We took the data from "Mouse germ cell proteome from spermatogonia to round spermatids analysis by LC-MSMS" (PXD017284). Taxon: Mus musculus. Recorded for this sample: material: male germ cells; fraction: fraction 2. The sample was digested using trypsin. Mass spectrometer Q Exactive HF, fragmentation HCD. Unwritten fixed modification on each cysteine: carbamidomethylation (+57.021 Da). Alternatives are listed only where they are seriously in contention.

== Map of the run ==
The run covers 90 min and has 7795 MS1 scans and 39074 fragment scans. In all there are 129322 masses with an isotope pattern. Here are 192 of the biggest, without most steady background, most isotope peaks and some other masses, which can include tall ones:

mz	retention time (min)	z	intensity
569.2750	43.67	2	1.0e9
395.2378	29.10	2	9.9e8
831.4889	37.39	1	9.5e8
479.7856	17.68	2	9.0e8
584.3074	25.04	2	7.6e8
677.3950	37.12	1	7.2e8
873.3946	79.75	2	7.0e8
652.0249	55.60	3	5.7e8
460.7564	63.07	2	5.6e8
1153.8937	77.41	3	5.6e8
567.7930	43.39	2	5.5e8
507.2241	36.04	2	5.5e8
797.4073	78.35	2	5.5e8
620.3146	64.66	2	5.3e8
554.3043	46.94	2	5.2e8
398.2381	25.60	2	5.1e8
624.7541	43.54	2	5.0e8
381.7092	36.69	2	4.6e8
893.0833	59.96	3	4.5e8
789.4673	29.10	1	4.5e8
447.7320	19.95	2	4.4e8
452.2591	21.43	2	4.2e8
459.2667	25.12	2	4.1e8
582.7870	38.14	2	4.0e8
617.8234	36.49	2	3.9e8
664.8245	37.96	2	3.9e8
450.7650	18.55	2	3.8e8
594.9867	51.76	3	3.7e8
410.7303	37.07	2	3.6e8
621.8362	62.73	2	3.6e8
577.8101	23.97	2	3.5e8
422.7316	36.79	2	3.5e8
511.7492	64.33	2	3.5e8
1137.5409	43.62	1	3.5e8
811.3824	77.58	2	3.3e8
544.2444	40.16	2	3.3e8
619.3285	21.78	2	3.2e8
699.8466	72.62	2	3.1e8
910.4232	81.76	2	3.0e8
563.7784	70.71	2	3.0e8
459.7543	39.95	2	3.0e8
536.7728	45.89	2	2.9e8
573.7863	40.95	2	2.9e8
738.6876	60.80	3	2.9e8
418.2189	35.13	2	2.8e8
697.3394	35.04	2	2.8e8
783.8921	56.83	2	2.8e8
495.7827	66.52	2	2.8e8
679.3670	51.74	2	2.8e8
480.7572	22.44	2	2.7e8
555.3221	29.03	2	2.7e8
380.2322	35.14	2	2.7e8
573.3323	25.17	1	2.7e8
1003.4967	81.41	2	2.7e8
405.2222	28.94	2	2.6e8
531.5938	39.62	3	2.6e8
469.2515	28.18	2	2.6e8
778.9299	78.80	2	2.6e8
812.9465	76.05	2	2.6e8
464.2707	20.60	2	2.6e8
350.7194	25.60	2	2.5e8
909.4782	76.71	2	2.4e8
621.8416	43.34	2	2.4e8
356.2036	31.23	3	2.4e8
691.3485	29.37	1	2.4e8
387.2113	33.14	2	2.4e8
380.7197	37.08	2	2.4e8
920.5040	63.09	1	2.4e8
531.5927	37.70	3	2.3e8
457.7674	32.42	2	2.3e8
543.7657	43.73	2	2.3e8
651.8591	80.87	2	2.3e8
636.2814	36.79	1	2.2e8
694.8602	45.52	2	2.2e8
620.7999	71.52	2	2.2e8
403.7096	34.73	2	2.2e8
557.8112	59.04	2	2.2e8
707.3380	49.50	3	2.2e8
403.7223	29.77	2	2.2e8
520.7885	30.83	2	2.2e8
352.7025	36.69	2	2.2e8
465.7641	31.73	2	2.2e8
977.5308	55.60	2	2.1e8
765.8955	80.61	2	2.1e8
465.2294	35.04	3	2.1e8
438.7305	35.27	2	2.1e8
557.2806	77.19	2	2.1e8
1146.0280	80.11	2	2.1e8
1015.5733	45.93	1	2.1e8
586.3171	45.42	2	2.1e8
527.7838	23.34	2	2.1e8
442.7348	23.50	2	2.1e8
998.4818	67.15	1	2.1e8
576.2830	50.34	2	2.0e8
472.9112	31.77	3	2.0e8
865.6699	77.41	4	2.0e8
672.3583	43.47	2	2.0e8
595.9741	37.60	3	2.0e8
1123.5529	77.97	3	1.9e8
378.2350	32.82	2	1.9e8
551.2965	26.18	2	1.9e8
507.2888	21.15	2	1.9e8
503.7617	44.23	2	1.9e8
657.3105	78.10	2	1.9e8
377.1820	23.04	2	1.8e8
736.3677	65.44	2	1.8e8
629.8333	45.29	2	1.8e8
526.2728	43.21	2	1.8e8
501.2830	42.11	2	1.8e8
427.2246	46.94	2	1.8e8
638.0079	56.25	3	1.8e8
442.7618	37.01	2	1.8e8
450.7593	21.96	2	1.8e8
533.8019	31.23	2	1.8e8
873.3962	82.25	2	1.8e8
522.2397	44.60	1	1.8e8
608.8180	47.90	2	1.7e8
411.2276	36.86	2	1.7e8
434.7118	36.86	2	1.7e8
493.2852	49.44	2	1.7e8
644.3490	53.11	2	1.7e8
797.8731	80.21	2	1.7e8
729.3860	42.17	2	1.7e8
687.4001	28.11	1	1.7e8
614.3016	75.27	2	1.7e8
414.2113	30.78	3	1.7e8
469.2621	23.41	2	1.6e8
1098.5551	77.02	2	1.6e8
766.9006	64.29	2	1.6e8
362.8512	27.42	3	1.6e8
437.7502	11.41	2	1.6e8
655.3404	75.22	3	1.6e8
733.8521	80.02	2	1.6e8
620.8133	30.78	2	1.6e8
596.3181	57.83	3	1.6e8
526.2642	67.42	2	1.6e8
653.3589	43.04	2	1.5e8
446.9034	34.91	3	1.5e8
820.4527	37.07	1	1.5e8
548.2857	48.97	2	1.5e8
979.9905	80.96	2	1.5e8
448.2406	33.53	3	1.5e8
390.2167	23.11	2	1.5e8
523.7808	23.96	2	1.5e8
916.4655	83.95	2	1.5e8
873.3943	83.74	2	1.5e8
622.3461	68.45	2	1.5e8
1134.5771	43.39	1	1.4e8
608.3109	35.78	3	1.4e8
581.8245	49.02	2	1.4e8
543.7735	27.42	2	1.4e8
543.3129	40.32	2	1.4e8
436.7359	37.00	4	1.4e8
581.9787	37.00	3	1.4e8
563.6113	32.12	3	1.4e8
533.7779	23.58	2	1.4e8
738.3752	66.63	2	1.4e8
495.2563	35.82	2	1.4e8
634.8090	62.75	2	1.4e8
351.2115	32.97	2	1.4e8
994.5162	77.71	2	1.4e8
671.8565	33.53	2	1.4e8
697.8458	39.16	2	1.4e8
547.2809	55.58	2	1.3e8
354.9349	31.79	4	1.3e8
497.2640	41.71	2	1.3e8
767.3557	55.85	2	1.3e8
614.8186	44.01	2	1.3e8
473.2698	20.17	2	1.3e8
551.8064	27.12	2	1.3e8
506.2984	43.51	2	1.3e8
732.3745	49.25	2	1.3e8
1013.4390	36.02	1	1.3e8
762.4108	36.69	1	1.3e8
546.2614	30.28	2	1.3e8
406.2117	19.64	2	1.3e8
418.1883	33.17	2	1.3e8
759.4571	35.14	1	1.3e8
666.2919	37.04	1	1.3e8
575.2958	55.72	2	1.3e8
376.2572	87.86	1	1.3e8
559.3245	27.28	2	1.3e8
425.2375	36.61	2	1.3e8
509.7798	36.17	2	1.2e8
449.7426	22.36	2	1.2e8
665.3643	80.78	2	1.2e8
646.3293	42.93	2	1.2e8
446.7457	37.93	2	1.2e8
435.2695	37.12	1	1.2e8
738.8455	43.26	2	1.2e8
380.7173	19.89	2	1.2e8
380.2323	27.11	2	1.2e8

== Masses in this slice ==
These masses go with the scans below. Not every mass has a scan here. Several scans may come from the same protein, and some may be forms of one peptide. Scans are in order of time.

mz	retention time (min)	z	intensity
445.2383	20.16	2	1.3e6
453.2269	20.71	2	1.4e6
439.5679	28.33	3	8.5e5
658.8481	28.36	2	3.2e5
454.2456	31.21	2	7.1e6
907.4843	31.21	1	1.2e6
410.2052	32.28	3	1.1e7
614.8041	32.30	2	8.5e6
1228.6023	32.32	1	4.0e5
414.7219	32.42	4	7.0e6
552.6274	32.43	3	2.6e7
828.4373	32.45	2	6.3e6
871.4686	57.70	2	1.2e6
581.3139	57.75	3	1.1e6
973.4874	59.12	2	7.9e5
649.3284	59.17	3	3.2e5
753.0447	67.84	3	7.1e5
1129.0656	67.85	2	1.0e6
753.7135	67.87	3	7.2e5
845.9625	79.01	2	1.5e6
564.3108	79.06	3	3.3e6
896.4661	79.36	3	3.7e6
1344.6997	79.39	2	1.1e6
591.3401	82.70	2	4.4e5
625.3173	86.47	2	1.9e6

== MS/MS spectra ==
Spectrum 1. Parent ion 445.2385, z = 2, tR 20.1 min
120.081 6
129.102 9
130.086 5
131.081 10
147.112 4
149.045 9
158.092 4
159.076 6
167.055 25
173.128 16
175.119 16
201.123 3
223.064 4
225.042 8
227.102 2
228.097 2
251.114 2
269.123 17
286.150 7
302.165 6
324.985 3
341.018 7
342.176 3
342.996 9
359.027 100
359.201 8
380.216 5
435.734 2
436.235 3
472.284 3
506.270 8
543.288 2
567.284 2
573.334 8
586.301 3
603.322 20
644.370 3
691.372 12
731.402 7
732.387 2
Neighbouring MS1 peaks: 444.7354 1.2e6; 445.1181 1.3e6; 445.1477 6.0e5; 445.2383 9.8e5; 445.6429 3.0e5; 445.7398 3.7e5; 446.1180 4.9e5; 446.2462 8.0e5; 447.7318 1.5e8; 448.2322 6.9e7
Likeliest peptide: SASATLPSR
Confidence: 0.99
Protein: Ribosomal oxygenase 1 (Riox1, Q9JJF3)
Peak identities:
175.119  y1+
359.201  y3+
472.284  y4+
573.334  y5+
644.370  y6+
731.402  y7+
159.076  b2+
158.092  y1-NH3+
342.176  y3-NH3+
228.097  b3-H2O+
131.081  a2+
436.235  precursor-H2O++

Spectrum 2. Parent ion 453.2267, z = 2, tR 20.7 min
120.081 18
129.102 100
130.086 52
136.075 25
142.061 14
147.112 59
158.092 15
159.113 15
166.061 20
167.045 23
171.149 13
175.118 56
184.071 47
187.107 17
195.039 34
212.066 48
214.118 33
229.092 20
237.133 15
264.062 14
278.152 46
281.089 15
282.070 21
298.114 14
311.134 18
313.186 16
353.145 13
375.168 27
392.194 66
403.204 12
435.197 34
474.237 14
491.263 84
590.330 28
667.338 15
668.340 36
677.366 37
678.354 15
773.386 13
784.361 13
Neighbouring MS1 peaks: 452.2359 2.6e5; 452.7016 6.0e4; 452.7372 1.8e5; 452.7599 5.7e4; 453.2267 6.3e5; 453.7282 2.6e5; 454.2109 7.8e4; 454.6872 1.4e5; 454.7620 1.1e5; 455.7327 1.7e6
Likeliest peptide: NNSVVNMK
Confidence: 0.99
Protein: Synaptonemal complex protein 2 (Sycp2, Q9CUU3)
Peak identities:
147.112  y1+
278.152  y2+
392.194  y3+
491.263  y4+
590.330  y5+
677.366  y6+
229.092  b2+
129.102  y1-H2O+
130.086  y1-NH3+
375.168  y3-NH3+
474.237  y4-NH3+
212.066  b2-NH3+
298.114  b3-H2O+
159.113  int(SV-CO)
187.107  int(SV)
214.118  int(VN)
313.186  int(VVN)

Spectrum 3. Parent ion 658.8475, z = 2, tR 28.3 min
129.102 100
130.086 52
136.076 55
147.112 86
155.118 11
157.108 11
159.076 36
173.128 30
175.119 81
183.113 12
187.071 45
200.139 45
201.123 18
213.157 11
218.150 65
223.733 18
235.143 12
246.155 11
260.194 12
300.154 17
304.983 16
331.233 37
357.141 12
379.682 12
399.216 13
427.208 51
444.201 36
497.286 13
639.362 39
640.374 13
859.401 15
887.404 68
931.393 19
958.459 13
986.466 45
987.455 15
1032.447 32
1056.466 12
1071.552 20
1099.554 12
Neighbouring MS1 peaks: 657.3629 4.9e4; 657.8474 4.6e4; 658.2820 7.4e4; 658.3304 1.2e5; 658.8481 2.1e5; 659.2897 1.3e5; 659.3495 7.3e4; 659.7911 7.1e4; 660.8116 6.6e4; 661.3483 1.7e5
Likeliest peptide: RHTFSEEVLAK
Confidence: 0.99
Protein: Pentatricopeptide repeat-containing protein 2, mitochondrial (Ptcd2, Q8R3K3)
Peak identities:
147.112  y1+
218.150  y2+
331.233  y3+
379.682  b6++
887.404  b7+
444.201  b7++
986.466  b8+
1099.554  b9+
129.102  y1-H2O+
130.086  y1-NH3+
200.139  y2-H2O+
201.123  y2-NH3+
859.401  a7+
1071.552  a9+

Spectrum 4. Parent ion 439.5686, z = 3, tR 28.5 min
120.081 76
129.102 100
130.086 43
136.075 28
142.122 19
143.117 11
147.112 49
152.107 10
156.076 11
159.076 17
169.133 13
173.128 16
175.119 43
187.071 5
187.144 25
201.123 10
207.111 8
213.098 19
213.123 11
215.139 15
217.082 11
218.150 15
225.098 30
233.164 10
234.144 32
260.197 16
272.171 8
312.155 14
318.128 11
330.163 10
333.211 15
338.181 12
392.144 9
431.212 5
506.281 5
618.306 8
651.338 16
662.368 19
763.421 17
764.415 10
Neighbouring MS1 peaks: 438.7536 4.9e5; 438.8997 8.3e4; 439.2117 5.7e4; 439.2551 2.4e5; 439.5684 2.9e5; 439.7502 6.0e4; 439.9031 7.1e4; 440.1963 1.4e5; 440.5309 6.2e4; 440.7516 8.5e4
Likeliest peptide: RHTFSEEVLAK
Confidence: 0.60
Protein: Pentatricopeptide repeat-containing protein 2, mitochondrial (Ptcd2, Q8R3K3), if the peptide is right
Peak identities:
147.112  y1+
218.150  y2+
129.102  y1-H2O+
130.086  y1-NH3+
201.123  y2-NH3+
120.081  imm. F
Probable second peptide in the scan: LTDTLVSK (2+), giving b2+ 215.139, y2+ 234.144, b3+ 330.163, y3+ 333.211, b4+ 431.212, y6+ 662.368, y7+ 763.421

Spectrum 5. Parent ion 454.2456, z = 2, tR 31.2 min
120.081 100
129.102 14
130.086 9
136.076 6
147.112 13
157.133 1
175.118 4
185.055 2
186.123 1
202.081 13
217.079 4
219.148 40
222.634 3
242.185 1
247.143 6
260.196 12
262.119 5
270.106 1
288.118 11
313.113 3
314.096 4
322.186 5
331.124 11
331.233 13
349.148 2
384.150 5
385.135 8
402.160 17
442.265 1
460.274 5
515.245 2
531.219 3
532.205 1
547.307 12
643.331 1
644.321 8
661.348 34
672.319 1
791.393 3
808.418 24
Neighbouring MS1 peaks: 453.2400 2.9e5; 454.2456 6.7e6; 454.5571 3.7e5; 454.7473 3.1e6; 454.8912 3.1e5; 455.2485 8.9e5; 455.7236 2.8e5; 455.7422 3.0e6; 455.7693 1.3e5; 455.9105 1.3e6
Likeliest peptide: VFNSEALK
Confidence: 0.99
Protein: Synaptonemal complex protein 2 (Sycp2, Q9CUU3)
Peak identities:
147.112  y1+
260.196  y2+
331.233  y3+
460.274  y4+
547.307  y5+
661.348  y6+
808.418  y7+
247.143  b2+
129.102  y1-H2O+
130.086  y1-NH3+
242.185  y2-H2O+
442.265  y4-H2O+
644.321  y6-NH3+
791.393  y7-NH3+
219.148  a2+
202.081  int(NS)
217.079  int(SE)
262.119  int(FN)
270.106  int(SEA-H2O)
288.118  int(SEA)
313.113  int(NSE-H2O)
331.124  int(NSE)
349.148  int(FNS)
402.160  int(NSEA)
120.081  imm. F

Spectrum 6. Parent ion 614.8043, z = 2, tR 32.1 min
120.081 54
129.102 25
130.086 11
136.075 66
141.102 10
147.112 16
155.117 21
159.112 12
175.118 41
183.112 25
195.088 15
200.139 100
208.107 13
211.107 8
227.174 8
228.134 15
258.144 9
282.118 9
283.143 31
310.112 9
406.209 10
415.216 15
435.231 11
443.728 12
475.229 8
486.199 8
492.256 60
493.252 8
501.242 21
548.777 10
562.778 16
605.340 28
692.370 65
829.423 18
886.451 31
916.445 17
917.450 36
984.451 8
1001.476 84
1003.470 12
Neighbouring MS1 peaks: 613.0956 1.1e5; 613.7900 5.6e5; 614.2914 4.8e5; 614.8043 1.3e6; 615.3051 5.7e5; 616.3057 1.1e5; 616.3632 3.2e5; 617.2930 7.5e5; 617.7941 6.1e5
Likeliest peptide: NLN[Deamidated]GHSIGPYR
Confidence: 0.99
Protein: Methionine aminopeptidase 2 (Metap2, O08663)
Peak identities:
175.118  y1+
435.231  y3+
492.256  y4+
605.340  y5+
692.370  y6+
829.423  y7+
415.216  y7++
886.451  y8+
443.728  y8++
1001.476  y9+
501.242  y9++
228.134  b2+
475.229  y4-NH3+
406.209  y7-H2O++
984.451  y9-NH3+
548.777  y10-H2O++
211.107  b2-NH3+
200.139  a2+
195.088  int(GH)
258.144  int(SIG)
282.118  int(GHS)
310.112  int(N[Deamidated]GH)
136.075  imm. Y

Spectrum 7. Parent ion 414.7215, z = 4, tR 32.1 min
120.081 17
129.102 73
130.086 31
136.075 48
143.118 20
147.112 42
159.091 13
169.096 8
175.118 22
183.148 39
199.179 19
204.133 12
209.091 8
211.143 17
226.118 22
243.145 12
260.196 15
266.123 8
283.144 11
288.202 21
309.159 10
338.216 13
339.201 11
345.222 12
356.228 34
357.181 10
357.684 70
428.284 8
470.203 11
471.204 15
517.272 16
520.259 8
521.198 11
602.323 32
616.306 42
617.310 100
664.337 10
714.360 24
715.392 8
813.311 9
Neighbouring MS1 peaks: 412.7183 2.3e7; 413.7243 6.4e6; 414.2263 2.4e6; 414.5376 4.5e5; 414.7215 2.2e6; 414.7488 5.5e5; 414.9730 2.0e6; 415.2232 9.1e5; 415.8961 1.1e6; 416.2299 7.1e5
Likeliest peptide: KNIPEGSHQYELLK
Confidence: 0.90
Protein: MOB kinase activator 1A (Mob1a, Q921Y0) (or a close relative)
Peak identities:
147.112  y1+
260.196  y2+
243.145  b2+
356.228  b3+
129.102  y1-H2O+
130.086  y1-NH3+
226.118  b2-NH3+
338.216  b3-H2O+
339.201  b3-NH3+
136.075  imm. Y

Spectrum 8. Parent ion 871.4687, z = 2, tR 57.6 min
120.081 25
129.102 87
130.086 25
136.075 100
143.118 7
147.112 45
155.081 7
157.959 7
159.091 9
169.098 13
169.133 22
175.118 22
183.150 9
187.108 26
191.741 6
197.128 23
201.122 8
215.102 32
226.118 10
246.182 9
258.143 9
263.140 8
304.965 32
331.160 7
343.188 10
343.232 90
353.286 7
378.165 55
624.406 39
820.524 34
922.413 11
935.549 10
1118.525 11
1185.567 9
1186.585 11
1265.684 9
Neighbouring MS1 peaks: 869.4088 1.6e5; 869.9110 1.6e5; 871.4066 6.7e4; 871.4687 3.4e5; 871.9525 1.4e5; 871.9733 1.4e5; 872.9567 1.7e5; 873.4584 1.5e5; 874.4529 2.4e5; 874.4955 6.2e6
Likeliest peptide: DVYVDSKDPVPALPVK
Confidence: 0.99
Protein: NADH dehydrogenase [ubiquinone] 1 alpha subcomplex assembly factor 4 (Ndufaf4, Q9D1H6)
Peak identities:
147.112  y1+
246.182  y2+
343.232  y3+
624.406  y6+
820.524  y8+
935.549  y9+
215.102  b2+
378.165  b3+
922.413  b8+
1118.525  b10+
129.102  y1-H2O+
130.086  y1-NH3+
187.108  a2+
169.098  int(PA)
169.133  int(PV-CO)
197.128  int(PV)
263.140  int(VY)
331.160  int(DSK)
136.075  imm. Y

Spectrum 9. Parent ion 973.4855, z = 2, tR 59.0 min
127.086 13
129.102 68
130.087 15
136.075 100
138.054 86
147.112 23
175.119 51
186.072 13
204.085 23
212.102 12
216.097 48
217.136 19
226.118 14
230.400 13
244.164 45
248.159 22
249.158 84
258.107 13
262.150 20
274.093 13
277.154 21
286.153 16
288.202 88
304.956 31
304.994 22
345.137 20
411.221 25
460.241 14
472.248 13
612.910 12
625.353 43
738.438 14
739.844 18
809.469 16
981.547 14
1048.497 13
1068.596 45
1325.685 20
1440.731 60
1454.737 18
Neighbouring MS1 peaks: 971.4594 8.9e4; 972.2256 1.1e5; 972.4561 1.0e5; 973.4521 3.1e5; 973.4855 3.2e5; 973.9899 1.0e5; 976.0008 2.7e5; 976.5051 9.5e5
Likeliest peptide: YISQEEQSTAALTLYTK
Confidence: 0.99
Protein: HAUS augmin-like complex subunit 3 (Haus3, Q8QZX2)
Peak identities:
147.112  y1+
248.159  y2+
411.221  y3+
625.353  y5+
738.438  y6+
809.469  y7+
981.547  y9+
1068.596  y10+
1325.685  y12+
1454.737  y13+
277.154  b2+
129.102  y1-H2O+
130.087  y1-NH3+
249.158  a2+
345.137  int(SQE)
136.075  imm. Y

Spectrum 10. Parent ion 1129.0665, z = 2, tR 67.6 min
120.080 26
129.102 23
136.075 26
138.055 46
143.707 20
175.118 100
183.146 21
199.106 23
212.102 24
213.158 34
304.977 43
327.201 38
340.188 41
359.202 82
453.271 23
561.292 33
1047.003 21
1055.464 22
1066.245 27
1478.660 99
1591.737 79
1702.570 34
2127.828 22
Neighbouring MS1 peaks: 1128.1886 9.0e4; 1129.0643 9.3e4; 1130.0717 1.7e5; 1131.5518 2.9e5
Likeliest peptide: LVNPLELGNSSSQDEITTPSR
Confidence: 0.90
Protein: Synaptonemal complex protein 2 (Sycp2, Q9CUU3)
Peak identities:
175.118  y1+
359.202  y3+
561.292  y5+
1478.660  y14+
1591.737  y15+
213.158  b2+
327.201  b3+
199.106  int(TP)
212.102  int(NP)
453.271  int(PLEL)

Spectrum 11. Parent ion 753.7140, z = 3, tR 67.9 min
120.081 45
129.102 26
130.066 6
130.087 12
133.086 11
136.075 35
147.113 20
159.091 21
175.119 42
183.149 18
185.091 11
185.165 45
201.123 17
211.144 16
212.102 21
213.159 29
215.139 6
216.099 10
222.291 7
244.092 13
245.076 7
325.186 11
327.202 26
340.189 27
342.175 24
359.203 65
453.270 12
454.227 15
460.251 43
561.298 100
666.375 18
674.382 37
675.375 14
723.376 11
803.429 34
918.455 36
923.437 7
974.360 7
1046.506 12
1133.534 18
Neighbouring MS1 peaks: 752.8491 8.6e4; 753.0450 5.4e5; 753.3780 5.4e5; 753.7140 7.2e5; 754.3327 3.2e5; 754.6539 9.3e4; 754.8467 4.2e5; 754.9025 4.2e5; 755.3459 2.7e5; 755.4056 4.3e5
Likeliest peptide: LVNPLELGNSSSQDEITTPSR selected as M+2
Confidence: 0.99
Protein: Synaptonemal complex protein 2 (Sycp2, Q9CUU3)
Peak identities:
175.119  y1+
359.203  y3+
460.251  y4+
561.298  y5+
674.382  y6+
803.429  y7+
918.455  y8+
1046.506  y9+
1133.534  y10+
213.159  b2+
327.202  b3+
666.375  b6+
342.175  y3-NH3+
185.165  a2+
183.149  int(PL-CO)
185.091  int(PS)
211.144  int(PL)
212.102  int(NP)
215.139  int(IT)
216.099  int(SQ)
244.092  int(QD)
245.076  int(DE)
325.186  int(NPL)
340.189  int(PLE)
453.270  int(PLEL)
454.227  int(NPLE)

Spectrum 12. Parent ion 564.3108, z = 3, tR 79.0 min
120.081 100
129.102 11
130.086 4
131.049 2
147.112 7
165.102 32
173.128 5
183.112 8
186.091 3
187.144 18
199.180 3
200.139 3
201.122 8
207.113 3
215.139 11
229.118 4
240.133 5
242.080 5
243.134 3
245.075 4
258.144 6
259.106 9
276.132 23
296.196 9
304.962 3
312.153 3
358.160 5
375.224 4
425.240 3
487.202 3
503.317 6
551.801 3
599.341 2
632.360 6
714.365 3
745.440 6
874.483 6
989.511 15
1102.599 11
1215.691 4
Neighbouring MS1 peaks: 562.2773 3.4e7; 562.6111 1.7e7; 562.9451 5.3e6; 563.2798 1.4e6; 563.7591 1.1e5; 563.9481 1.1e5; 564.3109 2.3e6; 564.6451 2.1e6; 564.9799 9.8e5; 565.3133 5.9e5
Likeliest peptide: FQVTLLDELEKVEK
Confidence: 0.99
Protein: Synaptonemal complex protein 2 (Sycp2, Q9CUU3)
Peak identities:
147.112  y1+
375.224  y3+
503.317  y4+
632.360  y5+
745.440  y6+
874.483  y7+
989.511  y8+
1102.599  y9+
551.801  y9++
1215.691  y10+
276.132  b2+
129.102  y1-H2O+
130.086  y1-NH3+
258.144  y2-H2O+
599.341  y10-H2O++
259.106  b2-NH3+
173.128  int(VT-CO)
183.112  int(VT-H2O)
187.144  int(TL-CO)
201.122  int(VT)
215.139  int(TL)
229.118  int(LD)
243.134  int(EL)
245.075  int(DE)
358.160  int(LDE)
487.202  int(DELE)
120.081  imm. F

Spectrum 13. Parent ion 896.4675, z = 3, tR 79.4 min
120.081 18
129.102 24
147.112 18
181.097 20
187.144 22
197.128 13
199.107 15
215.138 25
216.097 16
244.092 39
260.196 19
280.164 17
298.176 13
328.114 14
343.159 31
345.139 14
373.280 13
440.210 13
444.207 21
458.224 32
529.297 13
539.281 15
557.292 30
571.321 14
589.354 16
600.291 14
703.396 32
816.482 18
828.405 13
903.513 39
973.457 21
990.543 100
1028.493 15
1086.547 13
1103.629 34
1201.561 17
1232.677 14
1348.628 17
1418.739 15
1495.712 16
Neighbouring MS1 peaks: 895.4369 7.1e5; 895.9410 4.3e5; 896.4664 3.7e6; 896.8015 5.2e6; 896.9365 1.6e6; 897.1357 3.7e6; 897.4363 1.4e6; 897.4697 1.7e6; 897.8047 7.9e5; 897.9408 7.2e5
Likeliest peptide: LTNEVIDKENLDAEISSLNSEILK
Confidence: 0.99
Protein: HAUS augmin-like complex subunit 3 (Haus3, Q8QZX2)
Peak identities:
147.112  y1+
260.196  y2+
373.280  y3+
187.144  y3++
589.354  y5+
703.396  y6+
816.482  y7+
903.513  y8+
990.543  y9+
1103.629  y10+
1232.677  y11+
1418.739  y13+
215.138  b2+
458.224  b4+
557.292  b5+
129.102  y1-H2O+
197.128  b2-H2O+
440.210  b4-H2O+
539.281  b5-H2O+
529.297  a5+
216.097  int(TN)
244.092  int(NE)
343.159  int(NEV)
345.139  int(TNE)
444.207  int(TNEV)

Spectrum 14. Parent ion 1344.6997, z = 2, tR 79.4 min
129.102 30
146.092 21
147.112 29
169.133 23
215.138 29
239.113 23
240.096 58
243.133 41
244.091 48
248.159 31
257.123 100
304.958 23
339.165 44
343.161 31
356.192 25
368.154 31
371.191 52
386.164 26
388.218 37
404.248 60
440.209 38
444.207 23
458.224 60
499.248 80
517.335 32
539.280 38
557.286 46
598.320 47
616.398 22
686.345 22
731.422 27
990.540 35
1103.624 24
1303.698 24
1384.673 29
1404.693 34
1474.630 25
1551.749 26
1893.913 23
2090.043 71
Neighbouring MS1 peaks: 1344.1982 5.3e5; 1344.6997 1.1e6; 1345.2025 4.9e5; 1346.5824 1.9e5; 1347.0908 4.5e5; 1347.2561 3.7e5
Likeliest peptide: LTNEVIDKENLDAEISSLNSEILK selected as M+1
Confidence: 0.90
Protein: HAUS augmin-like complex subunit 3 (Haus3, Q8QZX2)
Peak identities:
147.112  y1+
990.540  y9+
1103.624  y10+
1303.698  y12+
215.138  b2+
458.224  b4+
557.286  b5+
1384.673  b12+
129.102  y1-H2O+
440.209  b4-H2O+
539.280  b5-H2O+
343.161  int(NEV)
444.207  int(TNEV)

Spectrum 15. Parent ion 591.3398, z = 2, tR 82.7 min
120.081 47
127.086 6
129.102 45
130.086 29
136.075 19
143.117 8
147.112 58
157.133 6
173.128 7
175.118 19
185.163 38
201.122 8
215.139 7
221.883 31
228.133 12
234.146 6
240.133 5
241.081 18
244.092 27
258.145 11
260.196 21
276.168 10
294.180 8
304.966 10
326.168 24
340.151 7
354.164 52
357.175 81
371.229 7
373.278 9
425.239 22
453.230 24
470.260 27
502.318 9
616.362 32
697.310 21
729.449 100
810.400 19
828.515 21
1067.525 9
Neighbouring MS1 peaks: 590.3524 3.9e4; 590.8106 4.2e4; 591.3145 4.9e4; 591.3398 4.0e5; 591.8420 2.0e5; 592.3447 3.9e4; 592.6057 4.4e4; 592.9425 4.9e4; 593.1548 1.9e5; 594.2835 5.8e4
Likeliest peptide: [Gln->pyro-Glu]-QELVLNELIK
Confidence: 0.99
Protein: HAUS augmin-like complex subunit 3 (Haus3, Q8QZX2)
Peak identities:
147.112  y1+
260.196  y2+
373.278  y3+
502.318  y4+
616.362  y5+
729.449  y6+
828.515  y7+
241.081  b2+
354.164  b3+
453.230  b4+
129.102  y1-H2O+
130.086  y1-NH3+
326.168  a3+
425.239  a4+
228.133  int(LN)
244.092  int(NE)
357.175  int(LNE)
470.260  int(LNEL)

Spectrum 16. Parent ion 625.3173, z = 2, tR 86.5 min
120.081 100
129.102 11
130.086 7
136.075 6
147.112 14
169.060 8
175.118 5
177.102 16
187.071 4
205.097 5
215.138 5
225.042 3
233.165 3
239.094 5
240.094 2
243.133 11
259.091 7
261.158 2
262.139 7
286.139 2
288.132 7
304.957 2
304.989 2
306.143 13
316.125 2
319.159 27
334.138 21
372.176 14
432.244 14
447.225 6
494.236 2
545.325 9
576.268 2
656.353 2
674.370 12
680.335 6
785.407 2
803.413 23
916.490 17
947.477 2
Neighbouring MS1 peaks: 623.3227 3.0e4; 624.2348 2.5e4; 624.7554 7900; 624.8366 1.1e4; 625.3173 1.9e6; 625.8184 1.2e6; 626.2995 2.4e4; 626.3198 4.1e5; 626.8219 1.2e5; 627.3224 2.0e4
Likeliest peptide: [Acetyl]-SGFLEELLGDK
Confidence: 0.99
Protein: Nucleoredoxin (Nxn, P97346)
Peak identities:
147.112  y1+
262.139  y2+
319.159  y3+
432.244  y4+
545.325  y5+
674.370  y6+
803.413  y7+
916.490  y8+
187.071  b2+
334.138  b3+
447.225  b4+
576.268  b5+
129.102  y1-H2O+
130.086  y1-NH3+
656.353  y6-H2O+
785.407  y7-H2O+
169.060  b2-H2O+
316.125  b3-H2O+
306.143  a3+
177.102  int(GF-CO)
205.097  int(GF)
215.138  int(LE-CO)
233.165  int(FL-CO)
243.133  int(LE)
259.091  int(EE)
261.158  int(FL)
286.139  int(LGD)
372.176  int(LEE)
120.081  imm. F

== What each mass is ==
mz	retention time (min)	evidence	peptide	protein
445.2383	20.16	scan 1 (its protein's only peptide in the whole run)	SASATLPSR	Riox1 (rests on one peptide)
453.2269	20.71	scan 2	NNSVVNMK	Sycp2
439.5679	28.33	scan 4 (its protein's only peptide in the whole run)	RHTFSEEVLAK (uncertain)	Ptcd2, if the peptide is right (rests on one peptide)
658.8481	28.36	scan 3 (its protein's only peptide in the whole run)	RHTFSEEVLAK	Ptcd2 (rests on one peptide)
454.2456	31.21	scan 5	VFNSEALK	Sycp2
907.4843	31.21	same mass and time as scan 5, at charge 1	VFNSEALK	Sycp2
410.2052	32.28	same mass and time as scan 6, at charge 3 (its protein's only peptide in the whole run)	NLN[Deamidated]GHSIGPYR	Metap2 (rests on one peptide)
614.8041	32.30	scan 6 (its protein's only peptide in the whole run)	NLN[Deamidated]GHSIGPYR	Metap2 (rests on one peptide)
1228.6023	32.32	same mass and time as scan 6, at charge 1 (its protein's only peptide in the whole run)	NLN[Deamidated]GHSIGPYR	Metap2 (rests on one peptide)
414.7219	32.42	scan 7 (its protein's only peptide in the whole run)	KNIPEGSHQYELLK	Mob1a (or a close relative) (rests on one peptide)
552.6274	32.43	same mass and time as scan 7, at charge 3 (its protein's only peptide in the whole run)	KNIPEGSHQYELLK	Mob1a (or a close relative) (rests on one peptide)
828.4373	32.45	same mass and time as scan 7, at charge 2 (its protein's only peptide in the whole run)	KNIPEGSHQYELLK	Mob1a (or a close relative) (rests on one peptide)
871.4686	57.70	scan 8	DVYVDSKDPVPALPVK	Ndufaf4
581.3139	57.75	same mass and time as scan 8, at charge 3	DVYVDSKDPVPALPVK	Ndufaf4
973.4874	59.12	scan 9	YISQEEQSTAALTLYTK	Haus3
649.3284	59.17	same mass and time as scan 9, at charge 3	YISQEEQSTAALTLYTK	Haus3
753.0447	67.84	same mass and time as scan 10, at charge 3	LVNPLELGNSSSQDEITTPSR	Sycp2
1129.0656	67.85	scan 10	LVNPLELGNSSSQDEITTPSR	Sycp2
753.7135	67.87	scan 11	LVNPLELGNSSSQDEITTPSR selected as M+2	Sycp2
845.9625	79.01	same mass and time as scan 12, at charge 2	FQVTLLDELEKVEK	Sycp2
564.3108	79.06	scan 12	FQVTLLDELEKVEK	Sycp2
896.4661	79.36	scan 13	LTNEVIDKENLDAEISSLNSEILK	Haus3
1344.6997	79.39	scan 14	LTNEVIDKENLDAEISSLNSEILK selected as M+1	Haus3
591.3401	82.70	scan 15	[Gln->pyro-Glu]-QELVLNELIK	Haus3
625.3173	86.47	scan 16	[Acetyl]-SGFLEELLGDK	Nxn

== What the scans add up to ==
- Scans 2, 5, 10, 11 and 12: 4 peptides of Synaptonemal complex protein 2 (Sycp2, Q9CUU3). These scans cover residues 447-467, 1049-1056, 1172-1179 and 1384-1397 of its 1500 residues.
- Scans 9, 13, 14 and 15: 3 peptides of HAUS augmin-like complex subunit 3 (Haus3, Q8QZX2). These scans cover residues 203-219, 300-323 and 370-379 of its 570 residues.